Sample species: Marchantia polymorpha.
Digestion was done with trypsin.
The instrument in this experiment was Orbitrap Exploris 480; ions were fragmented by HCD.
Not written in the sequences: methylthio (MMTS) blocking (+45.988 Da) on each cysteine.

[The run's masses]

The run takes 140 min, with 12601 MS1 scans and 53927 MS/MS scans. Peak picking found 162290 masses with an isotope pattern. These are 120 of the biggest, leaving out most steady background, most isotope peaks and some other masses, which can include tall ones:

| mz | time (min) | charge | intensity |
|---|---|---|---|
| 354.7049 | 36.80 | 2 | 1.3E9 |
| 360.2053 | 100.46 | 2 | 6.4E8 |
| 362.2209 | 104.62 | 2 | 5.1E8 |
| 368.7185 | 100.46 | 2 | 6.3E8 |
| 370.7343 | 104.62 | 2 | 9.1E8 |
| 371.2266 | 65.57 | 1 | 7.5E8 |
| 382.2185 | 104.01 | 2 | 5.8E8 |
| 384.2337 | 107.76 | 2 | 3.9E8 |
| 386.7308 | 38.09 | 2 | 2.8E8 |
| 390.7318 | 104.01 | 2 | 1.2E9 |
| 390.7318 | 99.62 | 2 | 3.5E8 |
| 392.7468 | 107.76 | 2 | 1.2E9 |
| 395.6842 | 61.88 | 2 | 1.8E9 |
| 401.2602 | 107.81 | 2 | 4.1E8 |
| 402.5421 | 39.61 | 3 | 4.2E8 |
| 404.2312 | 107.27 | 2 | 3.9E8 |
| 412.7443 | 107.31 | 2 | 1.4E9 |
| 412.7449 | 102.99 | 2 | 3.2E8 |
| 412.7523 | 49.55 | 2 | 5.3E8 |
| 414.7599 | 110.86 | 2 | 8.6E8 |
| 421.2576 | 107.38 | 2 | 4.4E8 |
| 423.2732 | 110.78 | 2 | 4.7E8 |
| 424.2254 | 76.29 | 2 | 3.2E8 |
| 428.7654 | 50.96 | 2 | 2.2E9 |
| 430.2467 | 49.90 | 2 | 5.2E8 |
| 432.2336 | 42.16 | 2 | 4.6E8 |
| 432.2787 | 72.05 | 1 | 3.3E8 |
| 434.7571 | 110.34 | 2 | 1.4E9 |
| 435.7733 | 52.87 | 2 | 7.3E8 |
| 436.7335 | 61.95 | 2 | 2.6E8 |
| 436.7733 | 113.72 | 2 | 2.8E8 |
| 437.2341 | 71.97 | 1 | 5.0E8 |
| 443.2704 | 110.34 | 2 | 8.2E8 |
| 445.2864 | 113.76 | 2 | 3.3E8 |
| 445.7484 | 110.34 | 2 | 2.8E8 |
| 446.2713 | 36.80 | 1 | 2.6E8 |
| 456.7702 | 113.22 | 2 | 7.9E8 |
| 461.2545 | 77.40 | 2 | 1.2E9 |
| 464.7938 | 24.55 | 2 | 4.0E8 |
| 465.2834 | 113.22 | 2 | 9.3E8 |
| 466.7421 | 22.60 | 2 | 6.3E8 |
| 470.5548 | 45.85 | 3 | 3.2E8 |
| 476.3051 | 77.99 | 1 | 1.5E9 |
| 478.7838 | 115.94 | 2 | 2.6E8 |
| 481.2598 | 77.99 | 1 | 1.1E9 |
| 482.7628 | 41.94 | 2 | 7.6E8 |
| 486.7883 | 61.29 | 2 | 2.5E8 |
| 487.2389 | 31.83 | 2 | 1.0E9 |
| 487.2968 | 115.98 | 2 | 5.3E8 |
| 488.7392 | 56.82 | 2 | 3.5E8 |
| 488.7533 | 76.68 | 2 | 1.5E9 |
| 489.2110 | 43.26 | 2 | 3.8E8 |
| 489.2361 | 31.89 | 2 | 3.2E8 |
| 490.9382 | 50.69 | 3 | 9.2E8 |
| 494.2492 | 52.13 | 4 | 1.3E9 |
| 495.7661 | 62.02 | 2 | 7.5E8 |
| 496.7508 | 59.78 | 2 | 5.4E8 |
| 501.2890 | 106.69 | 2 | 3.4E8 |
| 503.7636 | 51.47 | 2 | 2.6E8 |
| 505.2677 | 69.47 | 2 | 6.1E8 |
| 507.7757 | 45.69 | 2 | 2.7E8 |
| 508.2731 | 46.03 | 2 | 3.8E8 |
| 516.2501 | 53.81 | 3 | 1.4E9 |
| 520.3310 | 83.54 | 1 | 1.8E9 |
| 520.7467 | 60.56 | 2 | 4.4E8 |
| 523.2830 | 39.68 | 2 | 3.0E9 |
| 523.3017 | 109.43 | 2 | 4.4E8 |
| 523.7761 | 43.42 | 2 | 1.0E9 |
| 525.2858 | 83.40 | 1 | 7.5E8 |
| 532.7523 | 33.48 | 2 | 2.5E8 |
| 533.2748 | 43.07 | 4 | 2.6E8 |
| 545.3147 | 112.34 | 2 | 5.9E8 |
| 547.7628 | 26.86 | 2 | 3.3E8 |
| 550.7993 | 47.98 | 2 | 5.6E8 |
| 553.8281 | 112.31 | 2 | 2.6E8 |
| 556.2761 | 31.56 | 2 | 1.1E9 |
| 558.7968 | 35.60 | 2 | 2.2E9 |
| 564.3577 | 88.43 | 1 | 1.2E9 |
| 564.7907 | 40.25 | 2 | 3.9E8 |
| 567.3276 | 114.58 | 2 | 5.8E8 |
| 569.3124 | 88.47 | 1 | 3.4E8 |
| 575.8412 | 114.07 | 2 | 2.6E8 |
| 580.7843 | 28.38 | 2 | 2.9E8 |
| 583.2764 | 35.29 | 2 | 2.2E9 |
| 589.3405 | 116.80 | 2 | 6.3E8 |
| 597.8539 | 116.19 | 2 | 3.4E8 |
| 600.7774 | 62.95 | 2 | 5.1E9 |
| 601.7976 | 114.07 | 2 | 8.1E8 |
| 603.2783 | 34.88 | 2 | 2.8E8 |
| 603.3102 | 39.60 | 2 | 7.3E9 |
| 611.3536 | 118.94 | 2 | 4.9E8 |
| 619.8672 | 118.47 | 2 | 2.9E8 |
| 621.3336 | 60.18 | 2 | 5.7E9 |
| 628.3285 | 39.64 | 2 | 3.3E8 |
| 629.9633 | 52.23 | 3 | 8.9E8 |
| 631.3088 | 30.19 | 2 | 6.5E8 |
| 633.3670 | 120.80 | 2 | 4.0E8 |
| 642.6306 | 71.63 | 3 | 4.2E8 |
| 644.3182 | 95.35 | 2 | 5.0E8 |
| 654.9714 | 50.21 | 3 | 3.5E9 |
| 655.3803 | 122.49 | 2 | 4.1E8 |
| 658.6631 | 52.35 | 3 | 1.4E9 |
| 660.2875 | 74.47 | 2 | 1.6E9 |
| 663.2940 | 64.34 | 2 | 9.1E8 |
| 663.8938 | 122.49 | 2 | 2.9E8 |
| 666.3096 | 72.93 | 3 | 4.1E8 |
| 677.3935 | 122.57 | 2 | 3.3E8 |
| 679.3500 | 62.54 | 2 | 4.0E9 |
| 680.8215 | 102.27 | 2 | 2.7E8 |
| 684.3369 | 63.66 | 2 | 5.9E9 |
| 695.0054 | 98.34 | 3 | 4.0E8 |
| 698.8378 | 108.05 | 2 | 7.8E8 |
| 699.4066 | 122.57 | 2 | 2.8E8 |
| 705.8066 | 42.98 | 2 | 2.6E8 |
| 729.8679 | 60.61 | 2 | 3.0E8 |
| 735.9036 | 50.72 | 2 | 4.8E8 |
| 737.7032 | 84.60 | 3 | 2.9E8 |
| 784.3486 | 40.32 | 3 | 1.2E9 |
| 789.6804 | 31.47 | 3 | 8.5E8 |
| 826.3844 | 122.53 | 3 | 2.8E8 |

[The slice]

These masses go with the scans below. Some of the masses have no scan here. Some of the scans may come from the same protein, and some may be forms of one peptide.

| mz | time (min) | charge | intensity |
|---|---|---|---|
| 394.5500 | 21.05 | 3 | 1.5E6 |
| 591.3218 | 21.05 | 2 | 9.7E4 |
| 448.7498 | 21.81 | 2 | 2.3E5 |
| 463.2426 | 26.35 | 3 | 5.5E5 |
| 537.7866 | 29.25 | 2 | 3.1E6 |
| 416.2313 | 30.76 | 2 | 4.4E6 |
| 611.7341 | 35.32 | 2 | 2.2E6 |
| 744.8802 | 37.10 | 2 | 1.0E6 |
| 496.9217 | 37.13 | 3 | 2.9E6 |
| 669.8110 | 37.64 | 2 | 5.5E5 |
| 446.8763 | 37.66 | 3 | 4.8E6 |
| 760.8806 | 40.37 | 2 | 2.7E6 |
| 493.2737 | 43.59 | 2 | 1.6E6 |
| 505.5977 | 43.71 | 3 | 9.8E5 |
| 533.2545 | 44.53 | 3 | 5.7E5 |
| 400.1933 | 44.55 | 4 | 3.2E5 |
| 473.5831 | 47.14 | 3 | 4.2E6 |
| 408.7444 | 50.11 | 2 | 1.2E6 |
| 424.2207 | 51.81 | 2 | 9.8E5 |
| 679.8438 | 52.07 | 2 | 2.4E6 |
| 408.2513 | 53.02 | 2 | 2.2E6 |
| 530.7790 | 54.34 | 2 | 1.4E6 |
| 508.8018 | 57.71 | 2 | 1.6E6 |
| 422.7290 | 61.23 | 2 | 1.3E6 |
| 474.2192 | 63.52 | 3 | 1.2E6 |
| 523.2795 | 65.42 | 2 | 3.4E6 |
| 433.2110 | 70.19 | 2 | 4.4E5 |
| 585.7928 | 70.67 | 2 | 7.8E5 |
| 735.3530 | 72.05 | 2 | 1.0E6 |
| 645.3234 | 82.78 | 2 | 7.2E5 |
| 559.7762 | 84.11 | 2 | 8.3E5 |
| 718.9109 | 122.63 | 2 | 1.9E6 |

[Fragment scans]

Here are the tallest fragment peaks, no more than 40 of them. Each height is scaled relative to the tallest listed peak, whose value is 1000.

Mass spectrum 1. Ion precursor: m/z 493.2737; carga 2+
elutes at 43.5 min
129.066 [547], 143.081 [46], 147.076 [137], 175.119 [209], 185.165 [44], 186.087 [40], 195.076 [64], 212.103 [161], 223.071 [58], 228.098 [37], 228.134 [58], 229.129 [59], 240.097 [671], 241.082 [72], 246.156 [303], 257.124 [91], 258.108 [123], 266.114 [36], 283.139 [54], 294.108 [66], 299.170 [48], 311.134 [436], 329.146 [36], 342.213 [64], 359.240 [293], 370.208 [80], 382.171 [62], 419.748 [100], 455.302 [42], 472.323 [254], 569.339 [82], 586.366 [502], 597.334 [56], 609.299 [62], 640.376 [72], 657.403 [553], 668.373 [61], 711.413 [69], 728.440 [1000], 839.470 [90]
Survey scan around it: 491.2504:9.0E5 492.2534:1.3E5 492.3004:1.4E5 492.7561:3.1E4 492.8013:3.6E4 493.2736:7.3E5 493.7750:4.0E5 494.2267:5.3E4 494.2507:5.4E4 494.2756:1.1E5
Peak identities: 175.119 y1 +R | 246.156 y2 +A | 359.240 y3 +I | 472.323 y4 +L | 586.366 y5 +N | 657.403 y6 +A | 728.440 y7 +A | 258.108 b2 +EQ | 329.146 b3 +A | 229.129 y2-NH3 | 342.213 y3-NH3 | 455.302 y4-NH3 | 569.339 y5-NH3 | 640.376 y6-NH3 | 711.413 y7-NH3 | 839.470 y8-NH3 | 240.097 b2-H2O | 241.082 b2-NH3 | 311.134 b3-H2O | 382.171 b4-H2O | 609.299 b6-H2O | 143.081 int AA | 186.087 int AN | 228.134 int NL | 257.124 int AAN | 299.170 int ANL | 370.208 int AANL
Best hit: EQAANLIAR (confidence 99%)
Source protein: Uncharacterized protein (AXG93_4751s1330, A0A176VHF4)

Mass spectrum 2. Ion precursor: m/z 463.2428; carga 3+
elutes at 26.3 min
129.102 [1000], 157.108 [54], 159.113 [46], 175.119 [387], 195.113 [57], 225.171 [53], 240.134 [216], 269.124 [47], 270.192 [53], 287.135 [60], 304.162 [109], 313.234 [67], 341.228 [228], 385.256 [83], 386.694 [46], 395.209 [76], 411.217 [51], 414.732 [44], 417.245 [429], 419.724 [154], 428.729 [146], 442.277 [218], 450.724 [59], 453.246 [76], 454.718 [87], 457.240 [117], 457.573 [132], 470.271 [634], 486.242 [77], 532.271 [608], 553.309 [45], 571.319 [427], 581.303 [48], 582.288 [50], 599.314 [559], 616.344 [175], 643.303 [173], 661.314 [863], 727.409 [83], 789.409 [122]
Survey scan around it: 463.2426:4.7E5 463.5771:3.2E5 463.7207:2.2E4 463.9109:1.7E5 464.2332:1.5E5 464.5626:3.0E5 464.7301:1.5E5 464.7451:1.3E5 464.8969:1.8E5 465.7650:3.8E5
Peak identities: 175.119 y1 +R | 304.162 y2 +E | 417.245 y3 +L | 532.271 y4 +D | 661.314 y5 +E | 789.409 y6 +K | 395.209 y6++ | 270.192 b2 +RL | 341.228 b3 +A | 470.271 b4 +E | 599.314 b5 +E | 727.409 b6 +K | 428.729 b7++ +E | 486.242 b8++ +D | 157.108 y1-H2O | 287.135 y2-NH3 | 643.303 y5-H2O | 386.694 y6-NH3++ | 450.724 y7-H2O++ | 453.246 b4-NH3 | 581.303 b5-H2O | 582.288 b5-NH3 | 419.724 b7-H2O++ | 313.234 a3 | 442.277 a4 | 571.319 a5 | 457.240 parent-H2O+++ | 457.573 parent-H2O+++ 13C
Best hit: RLAEEKEDLER (confidence 99%)
Source protein: Uncharacterized protein (AXG93_4751s1330, A0A176VHF4)

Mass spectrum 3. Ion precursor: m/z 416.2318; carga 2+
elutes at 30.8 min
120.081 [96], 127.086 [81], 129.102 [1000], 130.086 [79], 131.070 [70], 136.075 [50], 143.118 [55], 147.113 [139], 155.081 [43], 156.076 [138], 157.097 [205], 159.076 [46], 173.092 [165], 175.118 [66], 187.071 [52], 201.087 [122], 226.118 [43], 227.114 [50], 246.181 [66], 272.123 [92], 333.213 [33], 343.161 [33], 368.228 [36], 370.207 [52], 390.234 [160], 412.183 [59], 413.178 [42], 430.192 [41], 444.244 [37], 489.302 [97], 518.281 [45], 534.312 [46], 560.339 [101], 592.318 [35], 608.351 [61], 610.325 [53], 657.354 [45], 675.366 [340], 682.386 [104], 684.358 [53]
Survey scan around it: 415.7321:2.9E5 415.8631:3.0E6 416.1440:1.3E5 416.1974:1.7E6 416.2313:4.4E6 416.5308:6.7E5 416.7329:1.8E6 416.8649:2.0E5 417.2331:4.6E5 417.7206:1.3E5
Peak identities: 147.113 y1 +K | 246.181 y2 +V | 333.213 y3 +S | 390.234 y4 +G | 489.302 y5 +V | 560.339 y6 +A | 675.366 y7 +D | 157.097 b2 +GV | 272.123 b3 +D | 343.161 b4 +A | 130.086 y1-NH3 | 657.354 y7-H2O | 129.102 a2 | 159.076 int DA-CO | 187.071 int DA
Best hit: GVDAVGSVK (confidence 99%)
Source protein: Uncharacterized protein (AXG93_4751s1330, A0A176VHF4)

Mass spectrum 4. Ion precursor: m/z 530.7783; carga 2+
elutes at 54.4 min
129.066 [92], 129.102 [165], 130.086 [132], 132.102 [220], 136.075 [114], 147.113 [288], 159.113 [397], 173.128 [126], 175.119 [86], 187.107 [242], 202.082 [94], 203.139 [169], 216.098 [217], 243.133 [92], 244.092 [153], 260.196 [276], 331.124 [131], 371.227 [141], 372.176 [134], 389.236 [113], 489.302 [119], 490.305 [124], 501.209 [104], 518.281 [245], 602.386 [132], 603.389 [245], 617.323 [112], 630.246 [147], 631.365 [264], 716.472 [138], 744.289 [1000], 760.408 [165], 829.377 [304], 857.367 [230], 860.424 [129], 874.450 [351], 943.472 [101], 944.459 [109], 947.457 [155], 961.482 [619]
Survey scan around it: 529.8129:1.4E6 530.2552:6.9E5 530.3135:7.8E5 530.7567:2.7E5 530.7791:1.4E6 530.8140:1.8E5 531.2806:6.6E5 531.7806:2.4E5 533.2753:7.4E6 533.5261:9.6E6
Peak identities: 147.113 y1 +K | 260.196 y2 +L | 389.236 y3 +E | 518.281 y4 +E | 631.365 y5 +L | 760.408 y6 +E | 874.450 y7 +N | 961.482 y8 +S | 187.107 b2 +VS | 129.102 y1-H2O | 130.086 y1-NH3 | 371.227 y3-H2O | 943.472 y8-H2O | 944.459 y8-NH3 | 159.113 a2 | 202.082 int SN | 216.098 int NE-CO | 243.133 int EL | 244.092 int NE | 331.124 int SNE | 372.176 int ELE
Best hit: VSNELEELK (confidence 99%)
Source protein: Uncharacterized protein (AXG93_4751s1330, A0A176VHF4)

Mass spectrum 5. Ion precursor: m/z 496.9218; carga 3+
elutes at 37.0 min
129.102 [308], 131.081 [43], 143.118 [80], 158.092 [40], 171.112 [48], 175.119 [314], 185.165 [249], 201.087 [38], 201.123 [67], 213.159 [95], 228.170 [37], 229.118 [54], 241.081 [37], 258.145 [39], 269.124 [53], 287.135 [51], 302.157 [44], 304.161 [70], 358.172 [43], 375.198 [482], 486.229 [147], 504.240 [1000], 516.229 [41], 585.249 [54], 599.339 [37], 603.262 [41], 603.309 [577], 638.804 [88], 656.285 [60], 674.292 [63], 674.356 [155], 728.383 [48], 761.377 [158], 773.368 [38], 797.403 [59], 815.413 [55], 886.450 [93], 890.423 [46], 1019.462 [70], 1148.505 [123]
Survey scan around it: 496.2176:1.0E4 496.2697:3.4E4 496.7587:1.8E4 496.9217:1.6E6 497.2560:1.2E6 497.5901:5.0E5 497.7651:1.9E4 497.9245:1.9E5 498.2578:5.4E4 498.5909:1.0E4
Peak identities: 175.119 y1 +R | 304.161 y2 +E | 375.198 y3 +A | 504.240 y4 +E | 603.309 y5 +V | 302.157 y5++ | 761.377 y7 +SA | 890.423 y8 +E | 1019.462 y9 +E | 1148.505 y10 +E | 638.804 y11++ +K | 213.159 b2 +IV | 599.339 b5 +KEE | 728.383 b6 +E | 815.413 b7 +S | 886.450 b8 +A | 158.092 y1-NH3 | 287.135 y2-NH3 | 358.172 y3-NH3 | 486.229 y4-H2O | 797.403 b7-H2O | 185.165 a2 | 143.118 int AV-CO | 171.112 int AV | 201.087 int EA | 201.123 int VE-CO | 228.170 int VK | 229.118 int VE | 258.145 int KE | 516.229 int KEEE
Best hit: IVKEEESAVEAER (confidence 99%)
Source protein: Uncharacterized protein (AXG93_4751s1330, A0A176VHF4)

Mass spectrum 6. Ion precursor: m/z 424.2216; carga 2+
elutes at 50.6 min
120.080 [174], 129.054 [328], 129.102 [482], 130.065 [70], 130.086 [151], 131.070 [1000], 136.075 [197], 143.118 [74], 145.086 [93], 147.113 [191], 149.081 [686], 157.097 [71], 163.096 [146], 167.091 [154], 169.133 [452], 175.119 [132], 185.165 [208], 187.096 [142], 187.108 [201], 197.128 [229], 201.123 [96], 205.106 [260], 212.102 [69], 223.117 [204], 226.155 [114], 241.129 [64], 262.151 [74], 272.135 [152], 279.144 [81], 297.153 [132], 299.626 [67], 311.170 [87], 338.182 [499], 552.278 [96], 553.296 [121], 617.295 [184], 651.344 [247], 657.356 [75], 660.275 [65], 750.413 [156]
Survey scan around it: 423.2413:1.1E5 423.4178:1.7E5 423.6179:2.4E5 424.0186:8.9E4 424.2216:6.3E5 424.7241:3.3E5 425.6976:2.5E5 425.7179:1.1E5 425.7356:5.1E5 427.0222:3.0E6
Peak identities: no assignments
Best hit: unidentified

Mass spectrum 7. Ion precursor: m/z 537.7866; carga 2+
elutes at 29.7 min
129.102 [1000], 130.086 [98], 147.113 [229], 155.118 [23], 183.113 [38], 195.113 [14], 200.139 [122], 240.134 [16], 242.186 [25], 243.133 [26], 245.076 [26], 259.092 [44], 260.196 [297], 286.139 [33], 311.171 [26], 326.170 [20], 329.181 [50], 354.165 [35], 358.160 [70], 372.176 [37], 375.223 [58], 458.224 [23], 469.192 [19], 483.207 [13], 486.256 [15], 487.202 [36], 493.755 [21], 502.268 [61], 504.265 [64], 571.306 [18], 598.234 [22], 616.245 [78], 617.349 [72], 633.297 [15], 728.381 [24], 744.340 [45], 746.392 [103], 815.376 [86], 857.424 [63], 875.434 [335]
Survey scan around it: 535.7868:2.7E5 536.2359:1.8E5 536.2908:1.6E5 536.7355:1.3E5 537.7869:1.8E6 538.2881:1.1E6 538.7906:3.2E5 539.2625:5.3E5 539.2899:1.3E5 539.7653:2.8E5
Peak identities: 147.113 y1 +K | 260.196 y2 +I | 375.223 y3 +D | 504.265 y4 +E | 617.349 y5 +I | 746.392 y6 +E | 875.434 y7 +E | 502.268 y8++ +K | 200.139 b2 +AK | 329.181 b3 +E | 458.224 b4 +E | 571.306 b5 +I | 815.376 b7 +ED | 129.102 y1-H2O | 130.086 y1-NH3 | 242.186 y2-H2O | 486.256 y4-H2O | 728.381 y6-H2O | 857.424 y7-H2O | 493.755 y8-NH3++ | 183.113 b2-NH3 | 311.171 b3-H2O | 243.133 int EI | 245.076 int ED | 259.092 int EE | 354.165 int EEI-H2O | 358.160 int IED | 372.176 int EEI | 487.202 int EIED
Best hit: AKEEIEDIK (confidence 99%)
Source protein: Uncharacterized protein (AXG93_4751s1330, A0A176VHF4)

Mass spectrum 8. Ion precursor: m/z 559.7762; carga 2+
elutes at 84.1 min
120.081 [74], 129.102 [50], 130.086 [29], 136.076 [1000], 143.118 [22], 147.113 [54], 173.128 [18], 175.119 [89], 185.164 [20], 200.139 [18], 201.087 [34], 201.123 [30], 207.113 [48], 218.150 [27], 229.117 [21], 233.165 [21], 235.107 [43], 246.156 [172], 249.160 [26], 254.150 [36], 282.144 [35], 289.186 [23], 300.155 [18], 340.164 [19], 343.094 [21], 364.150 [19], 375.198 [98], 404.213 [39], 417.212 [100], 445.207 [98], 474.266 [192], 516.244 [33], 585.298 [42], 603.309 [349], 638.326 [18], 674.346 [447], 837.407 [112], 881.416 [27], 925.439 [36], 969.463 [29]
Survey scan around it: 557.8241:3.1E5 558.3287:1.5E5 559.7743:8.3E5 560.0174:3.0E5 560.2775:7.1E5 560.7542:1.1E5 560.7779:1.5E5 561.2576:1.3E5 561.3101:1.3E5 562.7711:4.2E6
Peak identities: 175.119 y1 +R | 246.156 y2 +A | 375.198 y3 +E | 474.266 y4 +V | 603.309 y5 +E | 674.346 y6 +A | 837.407 y7 +Y | 282.144 b3 +[Gln->pyro-Glu]-QGL | 445.207 b4 +Y | 516.244 b5 +A | 585.298 y5-H2O | 254.150 a3 | 417.212 a4 | 201.087 int AE | 201.123 int EV-CO | 207.113 int YA-CO | 229.117 int EV | 235.107 int YA | 300.155 int AEV | 364.150 int YAE | 136.076 immonium Y
Best hit: [Gln->pyro-Glu]-QGLYAEVEAR (confidence 99%)
Source protein: Uncharacterized protein (AXG93_4751s1330, A0A176VHF4)

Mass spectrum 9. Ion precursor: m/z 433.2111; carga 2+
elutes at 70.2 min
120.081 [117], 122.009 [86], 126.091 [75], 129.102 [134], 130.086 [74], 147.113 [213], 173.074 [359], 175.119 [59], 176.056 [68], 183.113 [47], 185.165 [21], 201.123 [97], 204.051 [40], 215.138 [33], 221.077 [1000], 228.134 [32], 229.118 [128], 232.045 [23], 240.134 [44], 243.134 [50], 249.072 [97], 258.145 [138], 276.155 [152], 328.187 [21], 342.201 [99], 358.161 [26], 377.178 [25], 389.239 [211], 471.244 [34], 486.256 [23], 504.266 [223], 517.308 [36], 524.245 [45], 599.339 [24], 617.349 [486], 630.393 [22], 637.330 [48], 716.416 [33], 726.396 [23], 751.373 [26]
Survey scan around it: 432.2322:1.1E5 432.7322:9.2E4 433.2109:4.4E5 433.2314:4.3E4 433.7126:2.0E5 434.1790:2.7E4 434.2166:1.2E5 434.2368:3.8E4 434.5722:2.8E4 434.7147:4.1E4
Peak identities: 147.113 y1 +K | 276.155 y2 +E | 389.239 y3 +L | 504.266 y4 +D | 617.349 y5 +I | 716.416 y6 +V | 249.072 b2 +CV | 129.102 y1-H2O | 130.086 y1-NH3 | 258.145 y2-H2O | 486.256 y4-H2O | 599.339 y5-H2O | 122.009 a1 | 221.077 a2 | 201.123 int ID-CO | 215.138 int LE-CO | 229.118 int ID | 243.134 int LE | 328.187 int VID | 342.201 int IDL | 358.161 int DLE | 471.244 int IDLE
Best hit: CVIDLEK (confidence 99%)
Source protein: Uncharacterized protein (AXG93_4751s1330, A0A176VHF4)

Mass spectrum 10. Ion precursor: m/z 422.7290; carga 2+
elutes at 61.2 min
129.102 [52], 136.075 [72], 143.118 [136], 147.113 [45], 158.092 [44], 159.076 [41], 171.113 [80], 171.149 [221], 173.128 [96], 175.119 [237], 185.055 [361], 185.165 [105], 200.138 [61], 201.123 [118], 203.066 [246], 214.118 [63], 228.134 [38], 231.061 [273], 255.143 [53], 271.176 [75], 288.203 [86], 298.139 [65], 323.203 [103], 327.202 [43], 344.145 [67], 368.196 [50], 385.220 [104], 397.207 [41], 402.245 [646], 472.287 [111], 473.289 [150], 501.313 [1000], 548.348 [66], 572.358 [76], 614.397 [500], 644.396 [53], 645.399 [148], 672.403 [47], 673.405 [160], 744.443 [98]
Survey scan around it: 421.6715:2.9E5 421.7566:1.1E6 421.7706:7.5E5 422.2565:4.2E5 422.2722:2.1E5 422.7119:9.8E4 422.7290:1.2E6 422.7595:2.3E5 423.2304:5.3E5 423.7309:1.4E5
Peak identities: 175.119 y1 +R | 288.203 y2 +L | 402.245 y3 +N | 501.313 y4 +V | 614.397 y5 +L | 231.061 b2 +DD | 344.145 b3 +L | 158.092 y1-NH3 | 271.176 y2-NH3 | 385.220 y3-NH3 | 203.066 a2 | 200.138 int NL-CO | 214.118 int VN | 228.134 int NL | 327.202 int LVN
Best hit: DDLVNLR (confidence 99%)
Source protein: Uncharacterized protein (AXG93_4751s1330, A0A176VHF4)

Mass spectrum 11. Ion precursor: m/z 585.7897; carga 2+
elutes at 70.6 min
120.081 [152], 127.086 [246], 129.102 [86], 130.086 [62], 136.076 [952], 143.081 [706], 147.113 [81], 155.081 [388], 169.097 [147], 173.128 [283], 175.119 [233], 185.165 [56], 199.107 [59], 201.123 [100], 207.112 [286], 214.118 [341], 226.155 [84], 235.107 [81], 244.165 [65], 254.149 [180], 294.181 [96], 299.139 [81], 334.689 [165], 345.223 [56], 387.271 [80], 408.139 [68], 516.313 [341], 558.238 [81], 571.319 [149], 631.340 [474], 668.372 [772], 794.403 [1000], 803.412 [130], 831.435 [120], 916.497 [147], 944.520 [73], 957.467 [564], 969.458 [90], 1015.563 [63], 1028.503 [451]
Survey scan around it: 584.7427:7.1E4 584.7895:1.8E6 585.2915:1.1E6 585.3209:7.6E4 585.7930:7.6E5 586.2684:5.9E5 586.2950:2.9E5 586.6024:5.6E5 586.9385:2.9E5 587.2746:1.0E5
Peak identities: 175.119 y1 +R | 387.271 y3 +LV | 516.313 y4 +E | 631.340 y5 +D | 794.403 y6 +Y | 957.467 y7 +Y | 1028.503 y8 +A | 143.081 b2 +AA | 214.118 b3 +A | 207.112 int AY-CO | 235.107 int AY | 408.139 int YDE | 136.076 immonium Y
Best hit: AAAYYDELVR (confidence 99%)
Source protein: Uncharacterized protein (AXG93_4805s1040, A0A176VGB6)

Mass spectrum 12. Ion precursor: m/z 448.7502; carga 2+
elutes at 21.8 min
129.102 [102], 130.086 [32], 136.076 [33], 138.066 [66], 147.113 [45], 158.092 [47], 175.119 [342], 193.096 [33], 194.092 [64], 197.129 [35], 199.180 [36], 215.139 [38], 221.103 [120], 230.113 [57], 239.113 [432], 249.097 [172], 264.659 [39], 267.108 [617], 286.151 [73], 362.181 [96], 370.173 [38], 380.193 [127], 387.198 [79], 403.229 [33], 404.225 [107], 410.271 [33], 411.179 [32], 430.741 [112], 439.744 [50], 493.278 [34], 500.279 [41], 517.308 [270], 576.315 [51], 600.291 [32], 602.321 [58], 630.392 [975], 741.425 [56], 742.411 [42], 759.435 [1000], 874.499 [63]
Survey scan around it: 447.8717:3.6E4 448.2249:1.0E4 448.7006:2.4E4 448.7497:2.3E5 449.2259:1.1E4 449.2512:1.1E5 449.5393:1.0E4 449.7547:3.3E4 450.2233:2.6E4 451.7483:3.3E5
Peak identities: 175.119 y1 +R | 404.225 y3 +TQ | 517.308 y4 +L | 630.392 y5 +I | 759.435 y6 +E | 267.108 b2 +HE | 380.193 b3 +I | 493.278 b4 +L | 158.092 y1-NH3 | 286.151 y2-NH3 | 387.198 y3-NH3 | 500.279 y4-NH3 | 741.425 y6-H2O | 742.411 y6-NH3 | 249.097 b2-H2O | 362.181 b3-H2O | 576.315 b5-H2O | 239.113 a2 | 439.744 parent-H2O++ | 197.129 int LT-H2O | 215.139 int LT | 230.113 int TQ
Best hit: HEILTQR (confidence 99%)
Source protein: Uncharacterized protein (AXG93_4751s1330, A0A176VHF4)

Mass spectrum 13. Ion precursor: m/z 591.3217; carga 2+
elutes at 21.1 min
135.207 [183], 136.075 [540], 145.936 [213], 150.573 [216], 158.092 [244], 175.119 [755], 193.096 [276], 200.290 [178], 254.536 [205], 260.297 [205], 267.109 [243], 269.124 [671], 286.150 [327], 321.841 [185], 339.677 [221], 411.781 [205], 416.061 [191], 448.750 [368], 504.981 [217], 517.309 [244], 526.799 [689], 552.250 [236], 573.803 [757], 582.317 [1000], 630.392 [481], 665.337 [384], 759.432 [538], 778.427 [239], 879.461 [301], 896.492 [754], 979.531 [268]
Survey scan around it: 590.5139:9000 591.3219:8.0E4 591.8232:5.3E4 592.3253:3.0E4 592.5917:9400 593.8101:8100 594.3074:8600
Relative to scan 12, the neutral mass is about 285.14 Da heavier. Recurring here: that scan's y1, y4, y5 and y6. Shifted by that mass: scan 12's b2 to 552.250 (b4 here), b3 to 665.337 (b5 here).
Peak identities: 175.119 y1 +R | 517.309 y4 +LTQ | 630.392 y5 +I | 759.432 y6 +E | 896.492 y7 +H | 448.750 y7++ | 526.799 y8++ +R | 286.150 b2 +ER | 552.250 b4 +HE | 665.337 b5 +I | 879.461 b7 +LT | 158.092 y1-NH3 | 269.124 b2-NH3 | 582.317 parent-H2O++ | 267.109 int HE
Best hit: ERHEILTQR (confidence 99%)
Source protein: Uncharacterized protein (AXG93_4751s1330, A0A176VHF4)

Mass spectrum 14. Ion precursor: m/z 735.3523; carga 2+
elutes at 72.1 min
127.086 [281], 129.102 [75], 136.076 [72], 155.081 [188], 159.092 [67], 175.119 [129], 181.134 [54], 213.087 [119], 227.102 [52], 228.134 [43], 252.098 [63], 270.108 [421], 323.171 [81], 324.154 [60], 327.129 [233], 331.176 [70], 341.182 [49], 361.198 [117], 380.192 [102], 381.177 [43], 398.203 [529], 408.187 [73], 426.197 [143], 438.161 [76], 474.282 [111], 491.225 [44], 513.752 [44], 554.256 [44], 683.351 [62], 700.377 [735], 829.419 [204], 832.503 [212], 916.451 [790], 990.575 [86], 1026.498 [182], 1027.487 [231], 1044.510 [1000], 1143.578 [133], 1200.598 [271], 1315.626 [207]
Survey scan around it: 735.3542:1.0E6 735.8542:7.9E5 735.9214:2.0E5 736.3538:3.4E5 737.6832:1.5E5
Peak identities: 175.119 y1 +R | 361.198 y2 +W | 474.282 y3 +I | 700.377 y5 +PE | 829.419 y6 +E | 916.451 y7 +S | 1044.510 y8 +Q | 1143.578 y9 +V | 1200.598 y10 +G | 1315.626 y11 +D | 155.081 b2 +GP | 270.108 b3 +D | 327.129 b4 +G | 426.197 b5 +V | 554.256 b6 +Q | 683.351 y5-NH3 | 1026.498 y8-H2O | 1027.487 y8-NH3 | 513.752 y8-H2O++ | 252.098 b3-H2O | 408.187 b5-H2O | 127.086 a2 | 398.203 a5 | 213.087 int PD | 227.102 int EP | 228.134 int VQ | 159.092 immonium W
Best hit: GPDGVQSEPEIWR (confidence 99%)
Source protein: Uncharacterized protein (AXG93_4751s1330, A0A176VHF4)

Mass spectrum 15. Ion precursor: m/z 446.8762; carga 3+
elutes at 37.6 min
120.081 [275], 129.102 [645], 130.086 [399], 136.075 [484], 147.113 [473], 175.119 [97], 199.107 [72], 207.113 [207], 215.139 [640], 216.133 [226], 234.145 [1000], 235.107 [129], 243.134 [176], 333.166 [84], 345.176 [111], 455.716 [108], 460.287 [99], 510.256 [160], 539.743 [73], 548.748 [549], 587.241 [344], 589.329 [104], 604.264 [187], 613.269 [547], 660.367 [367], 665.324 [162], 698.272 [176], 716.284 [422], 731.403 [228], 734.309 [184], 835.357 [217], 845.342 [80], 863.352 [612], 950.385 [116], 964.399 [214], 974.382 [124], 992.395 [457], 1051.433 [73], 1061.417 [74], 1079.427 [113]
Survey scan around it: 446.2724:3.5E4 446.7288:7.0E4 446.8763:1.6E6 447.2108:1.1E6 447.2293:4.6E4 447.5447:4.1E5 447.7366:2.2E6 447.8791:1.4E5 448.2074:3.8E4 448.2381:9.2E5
Peak identities: 147.113 y1 +K | 234.145 y2 +S | 510.256 y4 +FE | 455.716 y7++ +RED | 548.748 y9++ +AD | 613.269 y10++ +E | 243.134 b2 +LE | 129.102 y1-H2O | 130.086 y1-NH3 | 216.133 y2-H2O | 345.176 y3-H2O | 539.743 y9-H2O++ | 604.264 y10-H2O++ | 215.139 a2 | 120.081 immonium F
Best hit: LEADREDFESK (confidence 99%)
Source protein: Uncharacterized protein (AXG93_4751s1330, A0A176VHF4)

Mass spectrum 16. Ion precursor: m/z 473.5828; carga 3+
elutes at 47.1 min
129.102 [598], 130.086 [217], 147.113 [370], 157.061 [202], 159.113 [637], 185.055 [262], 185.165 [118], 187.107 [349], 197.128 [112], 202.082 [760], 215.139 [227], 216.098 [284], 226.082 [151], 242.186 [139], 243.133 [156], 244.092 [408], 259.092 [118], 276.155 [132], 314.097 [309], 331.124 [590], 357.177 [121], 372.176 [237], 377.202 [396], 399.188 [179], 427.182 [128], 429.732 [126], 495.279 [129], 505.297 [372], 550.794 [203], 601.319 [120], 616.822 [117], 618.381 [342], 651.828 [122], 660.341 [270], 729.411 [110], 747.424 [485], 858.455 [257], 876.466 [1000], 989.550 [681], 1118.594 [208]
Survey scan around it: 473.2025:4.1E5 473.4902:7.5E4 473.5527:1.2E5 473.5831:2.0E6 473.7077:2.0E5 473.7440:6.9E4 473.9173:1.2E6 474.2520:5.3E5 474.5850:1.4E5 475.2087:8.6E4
Against scan 4, the neutral mass is about 358.18 Da heavier. The peaks in common include that scan's b2 and y1. Shifted by that mass: scan 4's y2 to 618.381 (y5 here), y3 to 747.424 (y6 here), y4 to 876.466 (y7 here), y5 to 989.550 (y8 here), y6 to 1118.594 (y9 here).
Peak identities: 147.113 y1 +K | 276.155 y2 +E | 377.202 y3 +T | 505.297 y4 +K | 618.381 y5 +L | 747.424 y6 +E | 876.466 y7 +E | 989.550 y8 +L | 495.279 y8++ | 1118.594 y9 +E | 616.822 y10++ +N | 660.341 y11++ +S | 187.107 b2 +VS | 129.102 y1-H2O | 130.086 y1-NH3 | 729.411 y6-H2O | 858.455 y7-H2O | 429.732 y7-H2O++ | 550.794 y9-H2O++ | 651.828 y11-NH3++ | 159.113 a2 | 202.082 int SN | 215.139 int EL-CO | 216.098 int NE-CO | 226.082 int NE-H2O | 242.186 int LK | 243.133 int EL | 244.092 int NE | 259.092 int EE | 331.124 int SNE | 357.177 int NEL | 372.176 int ELE
Best hit: VSNELEELKTEK (confidence 99%)
Source protein: Uncharacterized protein (AXG93_4751s1330, A0A176VHF4)

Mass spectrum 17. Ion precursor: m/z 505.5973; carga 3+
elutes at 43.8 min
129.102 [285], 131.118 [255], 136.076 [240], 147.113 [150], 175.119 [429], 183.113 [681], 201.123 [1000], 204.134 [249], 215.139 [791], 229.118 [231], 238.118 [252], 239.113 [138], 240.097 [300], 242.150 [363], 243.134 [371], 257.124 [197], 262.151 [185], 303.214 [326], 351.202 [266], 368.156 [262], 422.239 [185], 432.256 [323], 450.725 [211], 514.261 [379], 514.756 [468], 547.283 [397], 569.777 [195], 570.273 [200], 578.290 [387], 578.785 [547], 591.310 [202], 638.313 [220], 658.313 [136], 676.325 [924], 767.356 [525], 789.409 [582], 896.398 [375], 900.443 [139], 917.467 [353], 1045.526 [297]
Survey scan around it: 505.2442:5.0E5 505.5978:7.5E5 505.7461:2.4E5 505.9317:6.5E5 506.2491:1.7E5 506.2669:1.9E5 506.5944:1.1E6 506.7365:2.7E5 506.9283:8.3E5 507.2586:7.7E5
Peak identities: 175.119 y1 +R | 303.214 y2 +K | 432.256 y3 +E | 547.283 y4 +D | 676.325 y5 +E | 789.409 y6 +I | 917.467 y7 +Q | 1045.526 y8 +Q | 229.118 b2 +EV | 658.313 y5-H2O | 900.443 y7-NH3 | 450.725 y7-NH3++ | 514.261 y8-H2O++ | 514.756 y8-NH3++ | 578.290 y9-H2O++ | 578.785 y9-NH3++ | 201.123 a2 | 242.150 int LQ | 257.124 int QQ
Best hit: EVLQQQIEDEKR (confidence 99%)
Source protein: Uncharacterized protein (AXG93_4751s1330, A0A176VHF4)
Looks chimeric with: LEESEAFGK (2+), giving 147.113 y1 | 204.134 y2 | 243.134 b2 | 351.202 y3 | 422.239 y4 | 638.313 y6 | 767.356 y7 | 896.398 y8

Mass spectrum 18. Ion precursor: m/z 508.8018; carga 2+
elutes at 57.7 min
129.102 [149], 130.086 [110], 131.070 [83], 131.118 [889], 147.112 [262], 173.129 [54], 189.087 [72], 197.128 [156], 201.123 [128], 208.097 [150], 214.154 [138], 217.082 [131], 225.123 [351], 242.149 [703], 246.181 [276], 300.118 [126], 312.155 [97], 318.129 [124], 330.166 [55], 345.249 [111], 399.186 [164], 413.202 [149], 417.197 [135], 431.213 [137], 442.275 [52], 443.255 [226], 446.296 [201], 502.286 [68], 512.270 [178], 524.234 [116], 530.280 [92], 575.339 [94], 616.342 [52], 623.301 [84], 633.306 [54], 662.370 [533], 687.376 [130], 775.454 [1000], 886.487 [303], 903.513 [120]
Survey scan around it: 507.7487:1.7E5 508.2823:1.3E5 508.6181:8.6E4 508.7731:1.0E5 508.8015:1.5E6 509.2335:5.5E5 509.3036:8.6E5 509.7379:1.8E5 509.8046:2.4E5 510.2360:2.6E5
Peak identities: 147.112 y1 +K | 246.181 y2 +V | 345.249 y3 +V | 446.296 y4 +T | 575.339 y5 +E | 662.370 y6 +S | 775.454 y7 +L | 903.513 y8 +Q | 242.149 b2 +LQ | 129.102 y1-H2O | 130.086 y1-NH3 | 886.487 y8-NH3 | 443.255 y8-H2O++ | 225.123 b2-NH3 | 214.154 a2 | 173.129 int LS-CO | 189.087 int SE-CO | 201.123 int LS | 217.082 int SE | 300.118 int SET-H2O | 312.155 int LSE-H2O | 318.129 int SET | 330.166 int LSE | 417.197 int SETV | 431.213 int LSET
Best hit: LQLSETVVK (confidence 99%)
Source protein: Uncharacterized protein (AXG93_4805s1040, A0A176VGB6)

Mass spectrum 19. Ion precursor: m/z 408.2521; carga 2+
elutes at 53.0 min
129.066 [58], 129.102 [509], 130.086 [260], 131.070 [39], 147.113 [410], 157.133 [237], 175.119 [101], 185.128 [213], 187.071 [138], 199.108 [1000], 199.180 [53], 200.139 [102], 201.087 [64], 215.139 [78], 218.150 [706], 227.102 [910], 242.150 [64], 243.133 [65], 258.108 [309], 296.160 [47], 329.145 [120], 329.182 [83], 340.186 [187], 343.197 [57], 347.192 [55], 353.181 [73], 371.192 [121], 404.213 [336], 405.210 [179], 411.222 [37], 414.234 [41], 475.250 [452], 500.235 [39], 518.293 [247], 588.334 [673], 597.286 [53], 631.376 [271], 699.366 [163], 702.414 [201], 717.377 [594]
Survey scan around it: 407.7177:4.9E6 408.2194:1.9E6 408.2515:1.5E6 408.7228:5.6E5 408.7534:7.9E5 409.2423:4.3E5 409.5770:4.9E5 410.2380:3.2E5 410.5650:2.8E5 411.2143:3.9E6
Peak identities: 175.119 y1 +R | 405.210 y3 +TE | 518.293 y4 +I | 631.376 y5 +I | 702.414 y6 +A | 185.128 b2 +LA | 343.197 y6-NH3++ | 157.133 a2
Best hit: LAIITER (confidence 95%)
Source protein: Uncharacterized protein (AXG93_4751s1330, A0A176VHF4)

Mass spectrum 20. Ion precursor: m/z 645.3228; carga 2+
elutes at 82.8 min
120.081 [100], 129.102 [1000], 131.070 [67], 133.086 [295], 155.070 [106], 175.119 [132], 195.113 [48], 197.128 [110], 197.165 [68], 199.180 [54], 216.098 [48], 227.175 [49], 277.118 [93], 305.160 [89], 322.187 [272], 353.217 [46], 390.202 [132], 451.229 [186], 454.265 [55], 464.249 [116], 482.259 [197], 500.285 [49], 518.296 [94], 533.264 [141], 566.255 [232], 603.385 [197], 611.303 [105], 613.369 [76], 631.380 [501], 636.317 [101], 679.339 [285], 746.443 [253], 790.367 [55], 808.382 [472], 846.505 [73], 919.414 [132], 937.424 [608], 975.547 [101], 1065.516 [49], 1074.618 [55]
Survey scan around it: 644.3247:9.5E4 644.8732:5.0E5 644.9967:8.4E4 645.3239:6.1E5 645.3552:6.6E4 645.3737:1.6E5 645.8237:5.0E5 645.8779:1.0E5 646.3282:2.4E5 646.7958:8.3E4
Peak identities: 175.119 y1 +R | 322.187 y2 +F | 451.229 y3 +E | 566.255 y4 +D | 679.339 y5 +I | 808.382 y6 +E | 937.424 y7 +E | 1065.516 y8 +K | 533.264 y8++ | 353.217 b3 +[Gln->pyro-Glu]-QLK | 482.259 b4 +E | 611.303 b5 +E | 305.160 y2-NH3 | 790.367 y6-H2O | 919.414 y7-H2O | 464.249 b4-H2O | 197.128 a2 | 454.265 a4 | 636.317 parent-H2O++ | 277.118 int EF | 120.081 immonium F
Best hit: [Gln->pyro-Glu]-QLKEEIDEFR (confidence 99%)
Source protein: Uncharacterized protein (AXG93_4751s1330, A0A176VHF4)

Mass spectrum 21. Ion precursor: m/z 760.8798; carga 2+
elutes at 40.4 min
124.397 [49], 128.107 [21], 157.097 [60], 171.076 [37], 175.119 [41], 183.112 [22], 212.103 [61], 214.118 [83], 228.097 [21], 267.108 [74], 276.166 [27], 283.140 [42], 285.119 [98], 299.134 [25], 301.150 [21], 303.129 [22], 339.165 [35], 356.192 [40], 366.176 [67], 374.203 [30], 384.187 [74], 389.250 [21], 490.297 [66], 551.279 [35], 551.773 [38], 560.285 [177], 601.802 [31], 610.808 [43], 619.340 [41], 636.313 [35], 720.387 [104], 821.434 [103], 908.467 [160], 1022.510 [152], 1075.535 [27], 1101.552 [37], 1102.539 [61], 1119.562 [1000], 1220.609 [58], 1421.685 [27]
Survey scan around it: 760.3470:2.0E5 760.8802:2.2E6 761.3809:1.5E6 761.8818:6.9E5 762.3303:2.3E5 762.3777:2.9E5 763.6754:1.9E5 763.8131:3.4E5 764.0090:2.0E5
Peak identities: 175.119 y1 +R | 276.166 y2 +T | 389.250 y3 +L | 490.297 y4 +T | 619.340 y5 +E | 720.387 y6 +T | 821.434 y7 +T | 908.467 y8 +S | 1022.510 y9 +N | 1119.562 y10 +P | 560.285 y10++ | 1220.609 y11 +T | 610.808 y11++ | 1421.685 y14 +GGS | 157.097 b2 +VG | 214.118 b3 +G | 301.150 b4 +S | 1101.552 y10-H2O | 1102.539 y10-NH3 | 551.279 y10-H2O++ | 551.773 y10-NH3++ | 601.802 y11-H2O++ | 283.140 b4-H2O | 384.187 b5-H2O | 212.103 int PN | 285.119 int NST-H2O | 299.134 int PNS | 303.129 int NST
Best hit: VGGSTPNSTTETLTR (confidence 99%)
Source protein: Uncharacterized protein (AXG93_4751s1330, A0A176VHF4)

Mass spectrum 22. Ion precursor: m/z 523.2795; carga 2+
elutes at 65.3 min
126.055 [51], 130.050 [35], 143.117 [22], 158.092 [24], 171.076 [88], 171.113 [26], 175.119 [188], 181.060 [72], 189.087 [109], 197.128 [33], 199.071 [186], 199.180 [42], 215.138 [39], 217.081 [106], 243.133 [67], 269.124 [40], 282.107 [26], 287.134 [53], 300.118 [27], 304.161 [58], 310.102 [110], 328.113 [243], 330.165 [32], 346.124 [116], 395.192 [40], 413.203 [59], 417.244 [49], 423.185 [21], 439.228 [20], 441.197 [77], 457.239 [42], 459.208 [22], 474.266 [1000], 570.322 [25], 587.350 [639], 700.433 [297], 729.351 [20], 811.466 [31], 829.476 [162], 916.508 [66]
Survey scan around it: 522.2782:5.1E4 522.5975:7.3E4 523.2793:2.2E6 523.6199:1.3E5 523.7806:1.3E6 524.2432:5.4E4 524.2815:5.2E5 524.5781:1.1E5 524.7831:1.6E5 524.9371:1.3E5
Peak identities: 175.119 y1 +R | 304.161 y2 +E | 417.244 y3 +L | 474.266 y4 +G | 587.350 y5 +I | 700.433 y6 +L | 829.476 y7 +E | 916.508 y8 +S | 217.081 b2 +ES | 346.124 b3 +E | 459.208 b4 +L | 158.092 y1-NH3 | 287.134 y2-NH3 | 457.239 y4-NH3 | 570.322 y5-NH3 | 811.466 y7-H2O | 199.071 b2-H2O | 328.113 b3-H2O | 441.197 b4-H2O | 189.087 a2 | 143.117 int IG-CO | 171.113 int IG | 215.138 int EL-CO | 243.133 int EL | 330.165 int SEL
Best hit: ESELIGLER (confidence 99%)
Source protein: Uncharacterized protein (AXG93_4751s1330, A0A176VHF4)

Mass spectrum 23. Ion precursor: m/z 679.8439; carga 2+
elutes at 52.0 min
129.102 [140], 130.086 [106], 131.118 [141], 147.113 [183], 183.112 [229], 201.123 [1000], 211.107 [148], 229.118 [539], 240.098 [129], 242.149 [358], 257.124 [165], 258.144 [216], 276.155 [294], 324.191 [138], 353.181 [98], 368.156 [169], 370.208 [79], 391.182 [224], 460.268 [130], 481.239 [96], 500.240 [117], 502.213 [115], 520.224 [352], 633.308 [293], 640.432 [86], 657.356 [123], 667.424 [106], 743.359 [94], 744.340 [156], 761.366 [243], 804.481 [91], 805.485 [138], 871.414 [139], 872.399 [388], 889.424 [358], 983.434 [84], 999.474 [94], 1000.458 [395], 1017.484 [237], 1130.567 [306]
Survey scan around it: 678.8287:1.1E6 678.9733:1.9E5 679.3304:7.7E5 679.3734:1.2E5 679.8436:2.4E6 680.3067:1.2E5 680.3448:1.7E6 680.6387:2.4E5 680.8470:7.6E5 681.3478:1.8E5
Against scan 17, the neutral mass is about 156.10 Da lighter. Recurring here: that scan's b2. Moved by the same mass: scan 17's y2 to 147.113 (y1 here), y3 to 276.155 (y2 here), y4 to 391.182 (y3 here), y5 to 520.224 (y4 here), y6 to 633.308 (y5 here).
Peak identities: 147.113 y1 +K | 276.155 y2 +E | 391.182 y3 +D | 520.224 y4 +E | 633.308 y5 +I | 761.366 y6 +Q | 889.424 y7 +Q | 1017.484 y8 +Q | 1130.567 y9 +L | 229.118 b2 +EV | 129.102 y1-H2O | 130.086 y1-NH3 | 258.144 y2-H2O | 502.213 y4-H2O | 743.359 y6-H2O | 744.340 y6-NH3 | 871.414 y7-H2O | 872.399 y7-NH3 | 999.474 y8-H2O | 1000.458 y8-NH3 | 500.240 y8-H2O++ | 211.107 b2-H2O | 324.191 b3-H2O | 201.123 a2 | 242.149 int LQ | 257.124 int QQ | 370.208 int LQQ
Best hit: EVLQQQIEDEK (confidence 99%)
Source protein: Uncharacterized protein (AXG93_4751s1330, A0A176VHF4)

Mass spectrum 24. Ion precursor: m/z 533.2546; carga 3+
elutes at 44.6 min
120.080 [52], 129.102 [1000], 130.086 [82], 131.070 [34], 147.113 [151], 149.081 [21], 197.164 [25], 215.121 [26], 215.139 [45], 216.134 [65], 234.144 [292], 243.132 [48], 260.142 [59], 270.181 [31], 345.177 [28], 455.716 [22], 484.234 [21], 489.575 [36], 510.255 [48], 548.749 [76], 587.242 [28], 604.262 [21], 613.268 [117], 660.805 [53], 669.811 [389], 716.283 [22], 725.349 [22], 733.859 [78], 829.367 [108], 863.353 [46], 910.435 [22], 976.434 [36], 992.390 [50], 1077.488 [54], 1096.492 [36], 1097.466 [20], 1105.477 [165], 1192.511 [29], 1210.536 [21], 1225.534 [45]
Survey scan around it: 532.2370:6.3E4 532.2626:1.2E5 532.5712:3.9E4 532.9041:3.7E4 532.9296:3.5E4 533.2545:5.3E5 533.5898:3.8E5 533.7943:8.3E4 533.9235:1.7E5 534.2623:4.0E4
Compared with scan 15, this peptide measures about 259.14 Da heavier. Shared peaks include scan 15's y1, y2, y4, y7++, y9++ and y10++.
Peak identities: 147.113 y1 +K | 234.144 y2 +S | 510.255 y4 +FE | 455.716 y7++ +RED | 1096.492 y9 +AD | 548.749 y9++ | 1225.534 y10 +E | 613.268 y10++ | 669.811 y11++ +L | 733.859 y12++ +K | 489.575 y12+++ | 260.142 b2 +MK | 129.102 y1-H2O | 130.086 y1-NH3 | 216.134 y2-H2O | 345.177 y3-H2O | 604.262 y10-H2O++ | 660.805 y11-H2O++ | 725.349 y12-NH3++ | 215.139 int LE-CO | 243.132 int LE | 120.080 immonium F
Best hit: MKLEADREDFESK (confidence 99%)
Source protein: Uncharacterized protein (AXG93_4751s1330, A0A176VHF4)

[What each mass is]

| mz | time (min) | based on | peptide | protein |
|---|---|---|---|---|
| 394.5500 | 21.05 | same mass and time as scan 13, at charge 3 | ERHEILTQR | Uncharacterized protein (A0A176VHF4) |
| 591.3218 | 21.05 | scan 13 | ERHEILTQR | Uncharacterized protein (A0A176VHF4) |
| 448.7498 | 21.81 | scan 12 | HEILTQR | Uncharacterized protein (A0A176VHF4) |
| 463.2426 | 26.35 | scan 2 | RLAEEKEDLER | Uncharacterized protein (A0A176VHF4) |
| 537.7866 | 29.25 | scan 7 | AKEEIEDIK | Uncharacterized protein (A0A176VHF4) |
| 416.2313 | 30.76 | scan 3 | GVDAVGSVK | Uncharacterized protein (A0A176VHF4) |
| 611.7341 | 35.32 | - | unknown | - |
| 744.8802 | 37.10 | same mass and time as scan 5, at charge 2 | IVKEEESAVEAER | Uncharacterized protein (A0A176VHF4) |
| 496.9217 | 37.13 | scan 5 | IVKEEESAVEAER | Uncharacterized protein (A0A176VHF4) |
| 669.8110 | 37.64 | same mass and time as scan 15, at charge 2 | LEADREDFESK | Uncharacterized protein (A0A176VHF4) |
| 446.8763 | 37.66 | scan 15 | LEADREDFESK | Uncharacterized protein (A0A176VHF4) |
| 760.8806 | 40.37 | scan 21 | VGGSTPNSTTETLTR | Uncharacterized protein (A0A176VHF4) |
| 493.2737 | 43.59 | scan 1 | EQAANLIAR | Uncharacterized protein (A0A176VHF4) |
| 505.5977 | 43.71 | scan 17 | EVLQQQIEDEKR | Uncharacterized protein (A0A176VHF4) |
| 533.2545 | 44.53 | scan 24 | MKLEADREDFESK | Uncharacterized protein (A0A176VHF4) |
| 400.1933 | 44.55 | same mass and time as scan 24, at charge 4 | MKLEADREDFESK | Uncharacterized protein (A0A176VHF4) |
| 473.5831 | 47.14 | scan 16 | VSNELEELKTEK | Uncharacterized protein (A0A176VHF4) |
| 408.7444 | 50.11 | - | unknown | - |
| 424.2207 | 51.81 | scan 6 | unknown | - |
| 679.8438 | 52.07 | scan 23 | EVLQQQIEDEK | Uncharacterized protein (A0A176VHF4) |
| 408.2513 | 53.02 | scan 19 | LAIITER | Uncharacterized protein (A0A176VHF4) |
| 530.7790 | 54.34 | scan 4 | VSNELEELK | Uncharacterized protein (A0A176VHF4) |
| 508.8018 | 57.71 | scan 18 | LQLSETVVK | Uncharacterized protein (A0A176VGB6) |
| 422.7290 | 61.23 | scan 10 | DDLVNLR | Uncharacterized protein (A0A176VHF4) |
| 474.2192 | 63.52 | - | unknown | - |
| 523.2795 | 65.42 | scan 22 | ESELIGLER | Uncharacterized protein (A0A176VHF4) |
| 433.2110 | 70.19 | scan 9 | CVIDLEK | Uncharacterized protein (A0A176VHF4) |
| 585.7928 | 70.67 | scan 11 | AAAYYDELVR | Uncharacterized protein (A0A176VGB6) |
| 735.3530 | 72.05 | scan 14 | GPDGVQSEPEIWR | Uncharacterized protein (A0A176VHF4) |
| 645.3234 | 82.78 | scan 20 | [Gln->pyro-Glu]-QLKEEIDEFR | Uncharacterized protein (A0A176VHF4) |
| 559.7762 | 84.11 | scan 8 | [Gln->pyro-Glu]-QGLYAEVEAR | Uncharacterized protein (A0A176VHF4) |
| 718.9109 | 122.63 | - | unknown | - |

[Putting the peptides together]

- Scans 1, 2, 3, 4, 5, 7, 8, 9, 10, 12, 13, 14, 15, 16, 17, 19, 20, 21, 22, 23 and 24: 21 peptides of Uncharacterized protein (AXG93_4751s1330, A0A176VHF4). These scans cover residues 36-50, 76-88, 158-166, 186-192, 269-278, 356-362, 434-440, 469-481, 533-545, 547-566, 617-628, 653-662, 668-679, 822-830, 836-844 and 1035-1043 of its 1469 residues.
- Scans 11 and 18: 2 peptides of Uncharacterized protein (AXG93_4805s1040, A0A176VGB6). These scans cover residues 6-15 and 352-360 of its 523 residues.